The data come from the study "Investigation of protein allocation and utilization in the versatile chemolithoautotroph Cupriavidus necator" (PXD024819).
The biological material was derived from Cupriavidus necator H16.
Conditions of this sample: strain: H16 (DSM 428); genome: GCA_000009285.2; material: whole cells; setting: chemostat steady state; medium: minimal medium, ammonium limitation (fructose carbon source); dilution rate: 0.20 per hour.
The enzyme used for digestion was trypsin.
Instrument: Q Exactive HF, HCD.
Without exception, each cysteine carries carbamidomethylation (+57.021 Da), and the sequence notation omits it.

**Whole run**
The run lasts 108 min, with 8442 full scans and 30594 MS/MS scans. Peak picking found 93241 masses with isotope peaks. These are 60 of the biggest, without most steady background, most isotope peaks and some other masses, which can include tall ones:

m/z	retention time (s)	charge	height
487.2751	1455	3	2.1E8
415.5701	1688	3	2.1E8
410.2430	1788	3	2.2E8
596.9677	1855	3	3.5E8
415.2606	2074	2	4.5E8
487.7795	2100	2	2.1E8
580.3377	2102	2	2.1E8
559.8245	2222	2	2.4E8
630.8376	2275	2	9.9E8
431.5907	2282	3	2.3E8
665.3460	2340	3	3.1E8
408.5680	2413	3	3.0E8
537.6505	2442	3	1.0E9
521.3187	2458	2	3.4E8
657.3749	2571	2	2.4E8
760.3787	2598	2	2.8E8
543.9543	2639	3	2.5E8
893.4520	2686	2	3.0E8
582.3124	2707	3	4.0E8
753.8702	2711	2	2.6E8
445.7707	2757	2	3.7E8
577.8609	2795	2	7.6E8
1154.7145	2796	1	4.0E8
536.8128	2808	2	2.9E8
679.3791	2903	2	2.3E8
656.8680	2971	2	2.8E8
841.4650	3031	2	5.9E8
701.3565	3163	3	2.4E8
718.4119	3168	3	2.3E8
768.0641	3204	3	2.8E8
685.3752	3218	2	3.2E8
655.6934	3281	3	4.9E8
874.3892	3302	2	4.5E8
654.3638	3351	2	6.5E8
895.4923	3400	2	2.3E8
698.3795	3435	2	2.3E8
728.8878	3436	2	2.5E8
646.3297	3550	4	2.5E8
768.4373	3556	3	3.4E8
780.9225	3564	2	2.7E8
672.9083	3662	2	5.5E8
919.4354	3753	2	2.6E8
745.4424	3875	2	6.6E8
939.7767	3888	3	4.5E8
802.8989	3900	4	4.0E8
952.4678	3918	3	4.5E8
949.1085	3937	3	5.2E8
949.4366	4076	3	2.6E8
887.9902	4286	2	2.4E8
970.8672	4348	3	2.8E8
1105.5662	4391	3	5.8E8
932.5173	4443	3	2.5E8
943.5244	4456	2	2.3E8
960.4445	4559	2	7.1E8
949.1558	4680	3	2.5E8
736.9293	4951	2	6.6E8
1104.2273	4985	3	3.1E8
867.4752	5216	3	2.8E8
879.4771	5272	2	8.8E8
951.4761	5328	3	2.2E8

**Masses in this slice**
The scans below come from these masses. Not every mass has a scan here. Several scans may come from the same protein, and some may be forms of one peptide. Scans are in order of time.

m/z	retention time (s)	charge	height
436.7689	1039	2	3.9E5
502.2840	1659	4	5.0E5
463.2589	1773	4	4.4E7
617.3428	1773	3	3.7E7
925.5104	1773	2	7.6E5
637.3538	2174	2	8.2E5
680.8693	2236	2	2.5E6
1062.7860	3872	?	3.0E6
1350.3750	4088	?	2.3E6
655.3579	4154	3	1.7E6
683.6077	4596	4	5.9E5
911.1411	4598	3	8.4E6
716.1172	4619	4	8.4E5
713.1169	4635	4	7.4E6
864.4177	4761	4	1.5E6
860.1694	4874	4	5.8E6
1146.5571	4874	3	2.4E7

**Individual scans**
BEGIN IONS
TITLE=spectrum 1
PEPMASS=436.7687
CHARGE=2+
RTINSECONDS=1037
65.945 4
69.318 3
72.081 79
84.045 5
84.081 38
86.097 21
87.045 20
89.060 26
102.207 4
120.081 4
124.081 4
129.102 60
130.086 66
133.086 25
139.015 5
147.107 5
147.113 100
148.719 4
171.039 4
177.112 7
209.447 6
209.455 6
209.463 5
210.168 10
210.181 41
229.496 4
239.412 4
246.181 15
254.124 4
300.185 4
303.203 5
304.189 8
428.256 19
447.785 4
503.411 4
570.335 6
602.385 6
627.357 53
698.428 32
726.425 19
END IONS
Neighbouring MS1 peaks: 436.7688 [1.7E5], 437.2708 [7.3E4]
Peak identities: 147.113 = y1, 246.181 = y2, 303.203 = y3, 602.385 = y6, 570.335 = b5, 627.357 = b6, 726.425 = b7, 129.102 = y1-18, 130.086 = y1-17, 254.124 = b2-17, 698.428 = a7, 428.256 = p-17^2, 72.081 = Imm-V, 84.081 = Imm-K-17, 86.097 = Imm-L/I
Possible identities:
  NRVSLGVK: favoured

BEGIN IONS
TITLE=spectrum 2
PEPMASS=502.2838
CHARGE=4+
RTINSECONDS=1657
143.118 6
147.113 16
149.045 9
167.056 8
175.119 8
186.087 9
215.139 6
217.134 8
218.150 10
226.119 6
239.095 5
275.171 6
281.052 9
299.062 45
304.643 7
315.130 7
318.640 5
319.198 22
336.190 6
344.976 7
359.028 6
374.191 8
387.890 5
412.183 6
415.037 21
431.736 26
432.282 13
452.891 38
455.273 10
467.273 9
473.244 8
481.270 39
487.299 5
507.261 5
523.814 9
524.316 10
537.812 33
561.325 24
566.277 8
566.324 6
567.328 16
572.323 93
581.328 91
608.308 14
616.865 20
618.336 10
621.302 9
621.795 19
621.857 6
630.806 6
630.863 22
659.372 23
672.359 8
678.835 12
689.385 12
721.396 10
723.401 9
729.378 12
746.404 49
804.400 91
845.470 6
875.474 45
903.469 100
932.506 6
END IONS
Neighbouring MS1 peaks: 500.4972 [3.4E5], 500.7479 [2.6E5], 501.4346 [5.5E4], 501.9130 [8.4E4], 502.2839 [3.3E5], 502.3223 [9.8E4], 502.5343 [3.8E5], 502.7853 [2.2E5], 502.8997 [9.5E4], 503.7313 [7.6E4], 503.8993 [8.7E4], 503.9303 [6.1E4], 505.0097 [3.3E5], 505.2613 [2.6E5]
Peak identities: 147.113 = y1, 218.150 = y2, 319.198 = y3, 432.282 = y4, 561.325 = y5, 689.385 = y6, 746.404 = y7, 845.470 = y8, 932.506 = y9, 275.171 = b4^2, 431.736 = b7^2, 481.270 = b8^2, 537.812 = b9^2, 581.328 = b10^2, 387.890 = b10^3, 630.863 = b11^2, 659.372 = b12^2, 723.401 = b13^2, 672.359 = y6-17, 336.190 = y6-18^2, 729.378 = y7-17, 572.323 = b10-18^2, 621.857 = b11-18^2, 186.087 = internal GQ, 215.139 = internal IT, 315.130 = internal GQE
Possible identities:
  RVRHPSEVLSVGQEITAK: secure

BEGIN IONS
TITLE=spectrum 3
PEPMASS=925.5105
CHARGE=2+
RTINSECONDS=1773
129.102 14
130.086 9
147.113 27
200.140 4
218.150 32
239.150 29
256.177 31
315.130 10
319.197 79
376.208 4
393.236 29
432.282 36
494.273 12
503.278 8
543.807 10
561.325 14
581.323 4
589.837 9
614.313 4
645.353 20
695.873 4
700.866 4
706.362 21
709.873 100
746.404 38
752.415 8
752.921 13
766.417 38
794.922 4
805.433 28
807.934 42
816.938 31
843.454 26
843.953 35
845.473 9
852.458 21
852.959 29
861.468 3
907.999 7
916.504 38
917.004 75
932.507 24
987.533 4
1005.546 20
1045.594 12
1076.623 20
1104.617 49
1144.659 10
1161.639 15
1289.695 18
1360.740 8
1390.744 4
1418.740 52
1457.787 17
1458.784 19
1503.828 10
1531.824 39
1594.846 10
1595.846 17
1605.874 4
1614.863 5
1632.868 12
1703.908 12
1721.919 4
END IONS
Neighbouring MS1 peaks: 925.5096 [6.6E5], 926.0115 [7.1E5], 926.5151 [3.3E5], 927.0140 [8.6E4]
Against scan 2, this peptide measures about 156.10 Da lighter. Recurring here: that scan's y1, y2, y3, y4, y5, y7, y8 and y9. Moved by the same mass, divided by the ion's charge: that scan's b10^2 to 503.278 (b9^2 here), b12^2 to 581.323 (b11^2 here), b13^2 to 645.353 (b12^2 here).
Peak identities: 147.113 = y1, 218.150 = y2, 319.197 = y3, 432.282 = y4, 561.325 = y5, 746.404 = y7, 845.473 = y8, 932.507 = y9, 1045.594 = y10, 1144.659 = y11, 1360.740 = y13, 1457.787 = y14, 1594.846 = y15, 256.177 = b2, 393.236 = b3, 706.362 = b6, 805.433 = b7, 1005.546 = b9, 503.278 = b9^2, 1104.617 = b10, 1161.639 = b11, 581.323 = b11^2, 1289.695 = b12, 645.353 = b12^2, 1418.740 = b13, 709.873 = b13^2, 1531.824 = b14, 766.417 = b14^2, 1632.868 = b15, 816.938 = b15^2, 1703.908 = b16, 852.458 = b16^2, 129.102 = y1-18, 130.086 = y1-17, 200.140 = y2-18, 239.150 = b2-17, 376.208 = b3-17, 987.533 = b9-18, 494.273 = b9-18^2, 543.807 = b10-18^2, 700.866 = b13-18^2, 1614.863 = b15-18, 807.934 = b15-18^2, 843.454 = b16-18^2, 1076.623 = a10, 1390.744 = a13, 1503.828 = a14, 916.504 = p-18^2, 917.004 = p-17^2, 315.130 = internal GQE, 843.953 = b16-18^2 isotope, 852.959 = b16^2 isotope, 1458.784 = y14 isotope, 1595.846 = y15 isotope
Possible identities:
  VRHPSEVLSVGQEITAK: secure

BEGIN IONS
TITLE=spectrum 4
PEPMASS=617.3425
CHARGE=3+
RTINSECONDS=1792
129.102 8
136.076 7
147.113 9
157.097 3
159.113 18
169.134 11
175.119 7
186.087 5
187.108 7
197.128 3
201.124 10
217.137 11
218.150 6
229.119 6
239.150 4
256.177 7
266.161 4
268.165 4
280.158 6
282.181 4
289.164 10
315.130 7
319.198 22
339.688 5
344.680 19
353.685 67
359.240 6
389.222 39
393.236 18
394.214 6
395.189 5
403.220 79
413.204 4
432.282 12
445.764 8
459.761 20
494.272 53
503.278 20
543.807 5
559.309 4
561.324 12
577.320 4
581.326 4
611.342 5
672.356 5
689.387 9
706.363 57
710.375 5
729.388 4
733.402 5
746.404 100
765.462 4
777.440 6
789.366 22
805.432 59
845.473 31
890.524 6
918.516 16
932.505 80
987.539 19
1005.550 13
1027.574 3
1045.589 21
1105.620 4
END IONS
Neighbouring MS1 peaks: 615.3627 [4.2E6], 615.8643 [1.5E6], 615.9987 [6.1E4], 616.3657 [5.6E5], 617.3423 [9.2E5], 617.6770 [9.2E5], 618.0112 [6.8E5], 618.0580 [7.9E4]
The same neutral mass as scan 3, in a different charge state and at about the same time. Recurring here: scan 3's y2, y3, y4, y5, y7, y8, y9 and y10.
Peak identities: 147.113 = y1, 218.150 = y2, 319.198 = y3, 432.282 = y4, 561.324 = y5, 689.387 = y6, 746.404 = y7, 845.473 = y8, 932.505 = y9, 1045.589 = y10, 256.177 = b2, 393.236 = b3, 577.320 = b5, 289.164 = b5^2, 706.363 = b6, 353.685 = b6^2, 805.432 = b7, 403.220 = b7^2, 918.516 = b8, 459.761 = b8^2, 1005.550 = b9, 503.278 = b9^2, 581.326 = b11^2, 129.102 = y1-18, 201.124 = y2-17, 672.356 = y6-17, 1027.574 = y10-18, 239.150 = b2-17, 559.309 = b5-18, 280.158 = b5-18^2, 344.680 = b6-18^2, 394.214 = b7-18^2, 987.539 = b9-18, 494.272 = b9-18^2, 543.807 = b10-18^2, 777.440 = a7, 890.524 = a8, 611.342 = p-18^3, 157.097 = internal VG, 159.113 = internal SV-28, 186.087 = internal GQ, 187.108 = internal SV, 229.119 = internal EV, 315.130 = internal GQE, 413.204 = internal PSEV
Possible identities:
  VRHPSEVLSVGQEITAK: secure

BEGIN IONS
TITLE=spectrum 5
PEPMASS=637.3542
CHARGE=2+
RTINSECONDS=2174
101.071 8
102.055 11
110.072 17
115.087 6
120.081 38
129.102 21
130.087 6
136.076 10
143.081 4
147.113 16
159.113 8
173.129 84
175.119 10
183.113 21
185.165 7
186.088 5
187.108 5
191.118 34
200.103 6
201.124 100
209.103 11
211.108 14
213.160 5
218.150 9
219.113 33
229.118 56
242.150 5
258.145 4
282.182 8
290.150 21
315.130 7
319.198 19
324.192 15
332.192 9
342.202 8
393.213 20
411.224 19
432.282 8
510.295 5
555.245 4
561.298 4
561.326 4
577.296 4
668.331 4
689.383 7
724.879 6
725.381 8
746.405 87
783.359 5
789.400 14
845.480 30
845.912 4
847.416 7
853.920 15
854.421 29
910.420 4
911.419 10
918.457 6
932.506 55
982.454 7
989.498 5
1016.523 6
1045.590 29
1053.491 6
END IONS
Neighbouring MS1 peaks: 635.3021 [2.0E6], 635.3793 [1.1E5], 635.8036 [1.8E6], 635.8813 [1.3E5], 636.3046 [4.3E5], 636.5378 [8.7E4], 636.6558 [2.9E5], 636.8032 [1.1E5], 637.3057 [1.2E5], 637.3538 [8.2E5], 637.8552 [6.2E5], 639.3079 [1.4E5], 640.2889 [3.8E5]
Relative to scan 4, this peptide measures about 576.31 Da lighter. The peaks in common include scan 4's y3, y4, y5, y6, y7, y8, y9 and y10. Moved by the same mass: scan 4's b7 to 229.118 (b2 here), b8 to 342.202 (b3 here).
Peak identities: 147.113 = y1, 218.150 = y2, 319.198 = y3, 432.282 = y4, 561.326 = y5, 689.383 = y6, 746.405 = y7, 845.480 = y8, 932.506 = y9, 1045.590 = y10, 229.118 = b2, 342.202 = b3, 129.102 = y1-18, 130.087 = y1-17, 211.108 = b2-18, 324.192 = b3-18, 411.224 = b4-18, 510.295 = b5-18, 102.055 = a1, 201.124 = a2, 159.113 = internal SV-28, 185.165 = internal VL-28, 186.088 = internal GQ, 187.108 = internal SV, 213.160 = internal VL, 315.130 = internal GQE, 101.071 = Imm-Q
Possible identities:
  EVLSVGQEITAK: secure

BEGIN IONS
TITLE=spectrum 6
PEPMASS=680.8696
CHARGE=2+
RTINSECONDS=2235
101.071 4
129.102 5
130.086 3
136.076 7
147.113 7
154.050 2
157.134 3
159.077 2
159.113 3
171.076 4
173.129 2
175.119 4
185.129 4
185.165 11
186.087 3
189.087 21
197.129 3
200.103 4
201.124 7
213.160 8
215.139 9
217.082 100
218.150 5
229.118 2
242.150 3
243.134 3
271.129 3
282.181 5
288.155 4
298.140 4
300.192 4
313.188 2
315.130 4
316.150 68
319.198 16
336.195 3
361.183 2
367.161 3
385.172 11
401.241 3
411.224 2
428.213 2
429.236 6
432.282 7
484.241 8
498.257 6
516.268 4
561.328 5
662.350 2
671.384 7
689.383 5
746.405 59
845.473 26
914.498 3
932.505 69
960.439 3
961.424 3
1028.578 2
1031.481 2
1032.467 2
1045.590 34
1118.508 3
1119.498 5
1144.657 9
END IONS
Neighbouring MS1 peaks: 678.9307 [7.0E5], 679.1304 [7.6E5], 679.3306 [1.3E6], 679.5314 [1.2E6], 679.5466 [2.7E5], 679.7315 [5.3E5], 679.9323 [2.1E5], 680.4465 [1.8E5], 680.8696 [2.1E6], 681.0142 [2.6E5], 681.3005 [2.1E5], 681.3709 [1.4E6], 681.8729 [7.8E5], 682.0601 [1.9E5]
Compared with scan 5, this peptide measures about 87.03 Da heavier. Shared peaks include that scan's y3, y4, y5, y6, y7, y8, y9 and y10. Moved by the same mass: that scan's b2 to 316.150 (b3 here), b3 to 429.236 (b4 here).
Peak identities: 147.113 = y1, 218.150 = y2, 319.198 = y3, 432.282 = y4, 561.328 = y5, 689.383 = y6, 746.405 = y7, 845.473 = y8, 932.505 = y9, 1045.590 = y10, 1144.657 = y11, 217.082 = b2, 316.150 = b3, 429.236 = b4, 516.268 = b5, 129.102 = y1-18, 130.086 = y1-17, 201.124 = y2-17, 914.498 = y9-18, 298.140 = b3-18, 411.224 = b4-18, 498.257 = b5-18, 189.087 = a2, 288.155 = a3, 401.241 = a4, 185.165 = internal VL-28, 186.087 = internal GQ, 197.129 = internal IT-18, 213.160 = internal VL, 215.139 = internal IT, 229.118 = internal EV, 243.134 = internal EI, 282.181 = internal VLS-18, 300.192 = internal VLS, 315.130 = internal GQE, 428.213 = internal GQEI, 101.071 = Imm-Q
Possible identities:
  SEVLSVGQEITAK: secure

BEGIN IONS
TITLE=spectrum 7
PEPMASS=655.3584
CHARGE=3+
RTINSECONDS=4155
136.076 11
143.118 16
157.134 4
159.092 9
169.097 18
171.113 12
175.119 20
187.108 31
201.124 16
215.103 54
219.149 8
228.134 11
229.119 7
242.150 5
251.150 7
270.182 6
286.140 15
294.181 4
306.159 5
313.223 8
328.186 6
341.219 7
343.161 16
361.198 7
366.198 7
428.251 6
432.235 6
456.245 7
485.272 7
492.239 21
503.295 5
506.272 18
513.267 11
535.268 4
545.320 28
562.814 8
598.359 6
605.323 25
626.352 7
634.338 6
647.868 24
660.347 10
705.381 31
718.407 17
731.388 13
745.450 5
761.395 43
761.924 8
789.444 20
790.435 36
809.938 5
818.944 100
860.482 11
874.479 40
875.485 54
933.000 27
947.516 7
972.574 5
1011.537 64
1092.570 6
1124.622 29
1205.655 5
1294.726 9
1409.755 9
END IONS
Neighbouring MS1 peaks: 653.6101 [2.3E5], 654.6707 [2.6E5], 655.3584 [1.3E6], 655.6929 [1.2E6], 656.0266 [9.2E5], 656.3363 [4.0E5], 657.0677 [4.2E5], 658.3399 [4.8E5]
Peak identities: 175.119 = y1, 361.198 = y2, 432.235 = y3, 545.320 = y4, 660.347 = y5, 761.395 = y6, 874.479 = y7, 1011.537 = y8, 506.272 = y8^2, 1124.622 = y9, 562.814 = y9^2, 1294.726 = y11, 647.868 = y11^2, 1409.755 = y12, 705.381 = y12^2, 761.924 = y13^2, 790.435 = y14^2, 818.944 = y15^2, 875.485 = y16^2, 933.000 = y17^2, 215.103 = b2, 328.186 = b3, 809.938 = y15-18^2, 187.108 = a2, 143.118 = internal LG-28, 171.113 = internal LG, 201.124 = internal DL-28, 228.134 = internal LGG, 229.119 = internal DL, 251.150 = internal LH, 286.140 = internal DLG, 341.219 = internal LGGI, 343.161 = internal DLGG, 159.092 = Imm-W
Possible identities:
  VDLGGIDGLLHITDLAWR: secure

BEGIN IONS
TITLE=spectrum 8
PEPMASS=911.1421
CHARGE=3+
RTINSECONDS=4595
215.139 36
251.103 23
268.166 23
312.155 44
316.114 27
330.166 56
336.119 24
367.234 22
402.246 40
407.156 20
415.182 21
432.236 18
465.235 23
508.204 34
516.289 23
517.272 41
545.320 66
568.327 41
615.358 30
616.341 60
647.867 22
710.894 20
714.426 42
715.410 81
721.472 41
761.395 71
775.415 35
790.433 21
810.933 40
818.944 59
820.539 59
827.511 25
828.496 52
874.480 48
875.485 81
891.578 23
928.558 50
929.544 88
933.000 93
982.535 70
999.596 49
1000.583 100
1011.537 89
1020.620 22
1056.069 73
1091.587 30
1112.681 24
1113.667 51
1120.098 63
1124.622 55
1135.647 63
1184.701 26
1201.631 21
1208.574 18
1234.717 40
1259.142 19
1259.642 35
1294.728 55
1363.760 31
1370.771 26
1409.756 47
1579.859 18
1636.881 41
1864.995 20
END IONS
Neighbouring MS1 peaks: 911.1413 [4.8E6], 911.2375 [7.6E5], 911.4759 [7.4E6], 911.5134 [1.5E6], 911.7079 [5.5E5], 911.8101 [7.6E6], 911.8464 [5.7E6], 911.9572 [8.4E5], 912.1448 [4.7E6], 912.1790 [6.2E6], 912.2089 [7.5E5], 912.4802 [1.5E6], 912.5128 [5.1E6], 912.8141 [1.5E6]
Relative to scan 7, this peptide measures about 767.35 Da heavier. Shared peaks include that scan's y9, y11, y11^2, y12, y14^2, y15^2, y16^2 and y17^2.
Peak identities: 432.236 = y3, 545.320 = y4, 761.395 = y6, 874.480 = y7, 1011.537 = y8, 1124.622 = y9, 1294.728 = y11, 647.867 = y11^2, 1409.756 = y12, 1579.859 = y14, 790.433 = y14^2, 1636.881 = y15, 818.944 = y15^2, 875.485 = y16^2, 1864.995 = y17, 933.000 = y17^2, 982.535 = y18^2, 1056.069 = y19^2, 1091.587 = y20^2, 1120.098 = y21^2, 1201.631 = y22^2, 1259.142 = y23^2, 215.139 = b2, 330.166 = b3, 312.155 = b3-18, 336.119 = internal DYG, 407.156 = internal DYGA, 1259.642 = y23^2 isotope
Possible identities:
  ITDYGAFVDLGGIDGLLHITDLAWR: secure

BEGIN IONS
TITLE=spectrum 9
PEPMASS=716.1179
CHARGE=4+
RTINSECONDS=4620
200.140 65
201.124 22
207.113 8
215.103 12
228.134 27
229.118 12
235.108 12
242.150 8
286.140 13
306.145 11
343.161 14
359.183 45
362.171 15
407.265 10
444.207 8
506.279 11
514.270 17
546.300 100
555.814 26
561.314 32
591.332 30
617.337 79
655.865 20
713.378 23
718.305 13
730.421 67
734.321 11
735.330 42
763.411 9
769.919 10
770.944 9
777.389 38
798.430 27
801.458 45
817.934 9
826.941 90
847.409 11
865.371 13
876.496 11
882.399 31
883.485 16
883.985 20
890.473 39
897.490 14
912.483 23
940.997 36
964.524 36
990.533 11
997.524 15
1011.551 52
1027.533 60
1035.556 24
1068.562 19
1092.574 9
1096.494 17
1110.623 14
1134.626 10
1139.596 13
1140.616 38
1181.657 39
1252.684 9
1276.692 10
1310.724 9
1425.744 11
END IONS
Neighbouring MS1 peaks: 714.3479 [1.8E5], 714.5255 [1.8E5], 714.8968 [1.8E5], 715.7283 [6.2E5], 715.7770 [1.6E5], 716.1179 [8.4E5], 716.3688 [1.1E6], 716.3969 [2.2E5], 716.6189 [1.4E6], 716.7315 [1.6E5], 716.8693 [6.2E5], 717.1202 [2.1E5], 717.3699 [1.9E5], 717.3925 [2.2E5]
Peak identities: 561.314 = y4, 777.389 = y6, 890.473 = y7, 1027.533 = y8, 514.270 = y8^2, 1140.616 = y9, 1310.724 = y11, 655.865 = y11^2, 1425.744 = y12, 713.378 = y12^2, 769.919 = y13^2, 798.430 = y14^2, 826.941 = y15^2, 883.485 = y16^2, 940.997 = y17^2, 990.533 = y18^2, 228.134 = b2, 444.207 = b4, 735.330 = b7, 882.399 = b8, 1096.494 = b10, 359.183 = y2-18, 817.934 = y15-18^2, 718.305 = b7-17, 865.371 = b8-17, 200.140 = a2, 201.124 = internal DL-28, 215.103 = internal VD, 229.118 = internal DL, 286.140 = internal DLG, 343.161 = internal DLGG, 362.171 = internal FVD, 883.985 = y16^2 isotope
Possible identities:
  NITDYGAFVDLGGIDGLLHITDLAW[Oxidation]R: favoured

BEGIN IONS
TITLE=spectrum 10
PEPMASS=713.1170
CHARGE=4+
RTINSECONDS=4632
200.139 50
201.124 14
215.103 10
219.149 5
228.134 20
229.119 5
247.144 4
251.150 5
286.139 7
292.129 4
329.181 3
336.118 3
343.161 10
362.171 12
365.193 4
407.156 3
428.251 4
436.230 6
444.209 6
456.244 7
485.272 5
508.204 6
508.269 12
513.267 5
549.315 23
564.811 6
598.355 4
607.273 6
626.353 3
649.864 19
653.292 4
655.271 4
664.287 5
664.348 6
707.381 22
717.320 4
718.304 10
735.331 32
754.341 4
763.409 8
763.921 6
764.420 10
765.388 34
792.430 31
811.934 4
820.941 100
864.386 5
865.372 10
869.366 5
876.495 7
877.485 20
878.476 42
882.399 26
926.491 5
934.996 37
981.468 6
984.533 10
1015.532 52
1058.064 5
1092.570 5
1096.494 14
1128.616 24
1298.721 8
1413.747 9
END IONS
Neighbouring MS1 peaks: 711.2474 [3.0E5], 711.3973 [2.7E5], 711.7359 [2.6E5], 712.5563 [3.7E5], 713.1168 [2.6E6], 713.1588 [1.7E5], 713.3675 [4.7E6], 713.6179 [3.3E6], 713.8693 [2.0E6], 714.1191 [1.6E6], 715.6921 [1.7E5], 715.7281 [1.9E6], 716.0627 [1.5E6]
Peak identities: 365.193 = y2, 436.230 = y3, 549.315 = y4, 765.388 = y6, 878.476 = y7, 1015.532 = y8, 508.269 = y8^2, 1128.616 = y9, 564.811 = y9^2, 1298.721 = y11, 649.864 = y11^2, 1413.747 = y12, 707.381 = y12^2, 763.921 = y13^2, 792.430 = y14^2, 820.941 = y15^2, 877.485 = y16^2, 934.996 = y17^2, 984.533 = y18^2, 1058.064 = y19^2, 228.134 = b2, 329.181 = b3, 444.209 = b4, 607.273 = b5, 735.331 = b7, 882.399 = b8, 981.468 = b9, 1096.494 = b10, 811.934 = y15-18^2, 926.491 = y17-17^2, 717.320 = b7-18, 718.304 = b7-17, 864.386 = b8-18, 865.372 = b8-17, 200.139 = a2, 201.124 = internal DL-28, 215.103 = internal VD, 219.149 = internal FV-28, 229.119 = internal DL, 247.144 = internal FV, 251.150 = internal LH, 286.139 = internal DLG, 292.129 = internal YGA, 336.118 = internal DYG, 343.161 = internal DLGG, 362.171 = internal FVD, 407.156 = internal DYGA, 764.420 = y13^2 isotope
Possible identities:
  NITDYGAFVDLGGIDGLLHITDLAW[Trp->Kynurenin]R: probable

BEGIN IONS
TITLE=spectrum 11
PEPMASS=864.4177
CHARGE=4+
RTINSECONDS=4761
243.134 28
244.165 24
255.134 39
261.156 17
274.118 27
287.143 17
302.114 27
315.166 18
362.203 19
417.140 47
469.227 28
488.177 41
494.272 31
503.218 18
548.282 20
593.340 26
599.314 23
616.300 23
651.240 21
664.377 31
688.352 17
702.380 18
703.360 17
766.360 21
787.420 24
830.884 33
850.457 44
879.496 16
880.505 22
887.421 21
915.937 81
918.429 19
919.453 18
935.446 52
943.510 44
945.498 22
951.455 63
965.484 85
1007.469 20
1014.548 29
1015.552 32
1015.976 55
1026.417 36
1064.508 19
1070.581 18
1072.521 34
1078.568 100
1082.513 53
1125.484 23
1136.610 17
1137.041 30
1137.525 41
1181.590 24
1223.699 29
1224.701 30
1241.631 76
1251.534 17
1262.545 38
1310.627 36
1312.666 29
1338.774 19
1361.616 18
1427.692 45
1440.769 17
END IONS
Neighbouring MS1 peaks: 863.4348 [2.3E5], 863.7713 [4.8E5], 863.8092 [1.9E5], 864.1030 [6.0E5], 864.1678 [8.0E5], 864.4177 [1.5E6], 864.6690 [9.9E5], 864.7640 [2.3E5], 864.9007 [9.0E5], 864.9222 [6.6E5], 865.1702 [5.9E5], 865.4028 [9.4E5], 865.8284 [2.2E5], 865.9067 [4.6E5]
Peak identities: 261.156 = y2, 362.203 = y3, 548.282 = y4, 1026.417 = y8, 1125.484 = y9, 1262.545 = y10, 1361.616 = y11, 766.360 = y13^2, 830.884 = y14^2, 887.421 = y15^2, 915.937 = y16^2, 951.455 = y17^2, 1015.976 = y18^2, 1072.521 = y19^2, 1137.041 = y20^2, 315.166 = b3, 935.446 = b9, 1082.513 = b10, 1181.590 = b11, 1310.627 = b12, 919.453 = y17-64^2, 1007.469 = y18-17^2, 1064.508 = b10-18
Possible identities:
  VTNLTDYGAFVEIEAGIEGLVHVSEM[Oxidation]DWTNK via the M+1 peak: secure

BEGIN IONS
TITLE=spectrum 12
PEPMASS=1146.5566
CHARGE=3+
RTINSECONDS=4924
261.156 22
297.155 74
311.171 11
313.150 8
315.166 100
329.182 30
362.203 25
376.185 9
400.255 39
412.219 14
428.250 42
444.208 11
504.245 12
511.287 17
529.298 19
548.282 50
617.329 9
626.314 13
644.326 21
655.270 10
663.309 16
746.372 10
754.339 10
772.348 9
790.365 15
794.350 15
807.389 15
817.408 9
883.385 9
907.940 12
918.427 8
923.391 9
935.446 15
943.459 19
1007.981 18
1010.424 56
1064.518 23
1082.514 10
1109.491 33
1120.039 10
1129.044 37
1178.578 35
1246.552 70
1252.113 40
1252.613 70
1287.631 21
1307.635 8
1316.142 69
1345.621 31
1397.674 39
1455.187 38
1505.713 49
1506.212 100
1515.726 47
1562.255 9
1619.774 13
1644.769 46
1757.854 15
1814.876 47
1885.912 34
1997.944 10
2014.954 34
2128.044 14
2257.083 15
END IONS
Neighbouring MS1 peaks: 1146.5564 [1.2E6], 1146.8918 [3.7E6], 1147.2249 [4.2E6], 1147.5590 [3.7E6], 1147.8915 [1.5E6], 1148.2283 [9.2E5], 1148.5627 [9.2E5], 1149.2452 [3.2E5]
Peak identities: 261.156 = y2, 362.203 = y3, 548.282 = y4, 663.309 = y5, 794.350 = y6, 923.391 = y7, 1010.424 = y8, 1109.491 = y9, 1246.552 = y10, 1345.621 = y11, 1515.726 = y13, 1644.769 = y14, 1757.854 = y15, 1814.876 = y16, 907.940 = y16^2, 1885.912 = y17, 943.459 = y17^2, 2014.954 = y18, 1007.981 = y18^2, 2128.044 = y19, 1064.518 = y19^2, 2257.083 = y20, 1129.044 = y20^2, 1178.578 = y21^2, 1252.113 = y22^2, 1287.631 = y23^2, 1316.142 = y24^2, 1397.674 = y25^2, 1455.187 = y26^2, 1505.713 = y27^2, 1562.255 = y28^2, 315.166 = b3, 428.250 = b4, 529.298 = b5, 644.326 = b6, 807.389 = b7, 935.446 = b9, 1082.514 = b10, 1997.944 = y18-17, 1120.039 = y20-18^2, 1307.635 = y24-17^2, 297.155 = b3-18, 511.287 = b5-18, 626.314 = b6-18, 790.365 = b7-17, 918.427 = b9-17, 400.255 = a4, 311.171 = internal TNL-18, 329.182 = internal TNL, 376.185 = internal FVE, 444.208 = internal NLTD, 1252.613 = y22^2 isotope, 1506.212 = y27^2 isotope
Possible identities:
  VTNLTDYGAFVEIEAGIEGLVHVSEMDWTNK: secure

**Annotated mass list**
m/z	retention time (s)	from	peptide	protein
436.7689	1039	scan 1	NRVSLGVK (uncertain)	rpsA, if the peptide is right
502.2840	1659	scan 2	RVRHPSEVLSVGQEITAK	rpsA
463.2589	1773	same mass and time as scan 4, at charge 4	VRHPSEVLSVGQEITAK	rpsA
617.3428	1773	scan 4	VRHPSEVLSVGQEITAK	rpsA
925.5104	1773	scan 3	VRHPSEVLSVGQEITAK	rpsA
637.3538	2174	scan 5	EVLSVGQEITAK	rpsA
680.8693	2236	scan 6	SEVLSVGQEITAK	rpsA
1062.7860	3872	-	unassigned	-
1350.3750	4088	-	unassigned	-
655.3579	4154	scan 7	VDLGGIDGLLHITDLAWR	rpsA
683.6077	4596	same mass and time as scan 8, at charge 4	ITDYGAFVDLGGIDGLLHITDLAWR	rpsA
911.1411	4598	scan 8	ITDYGAFVDLGGIDGLLHITDLAWR	rpsA
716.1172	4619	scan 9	NITDYGAFVDLGGIDGLLHITDLAW[Oxidation]R (uncertain)	rpsA, if the peptide is right
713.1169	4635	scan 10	NITDYGAFVDLGGIDGLLHITDLAW[Trp->Kynurenin]R	rpsA
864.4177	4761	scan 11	VTNLTDYGAFVEIEAGIEGLVHVSEM[Oxidation]DWTNK via the M+1 peak	rpsA
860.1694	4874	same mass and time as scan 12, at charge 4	VTNLTDYGAFVEIEAGIEGLVHVSEMDWTNK	rpsA
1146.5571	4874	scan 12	VTNLTDYGAFVEIEAGIEGLVHVSEMDWTNK	rpsA

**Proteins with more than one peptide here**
- Scans 2, 3, 4, 5, 6, 7, 8, 10, 11 and 12: 8 peptides of 30S ribosomal protein S1 (rpsA, Q0KDH6). These scans cover residues 206-249 and 289-319 of its 564 residues. Scans 1 and 9 may belong here too.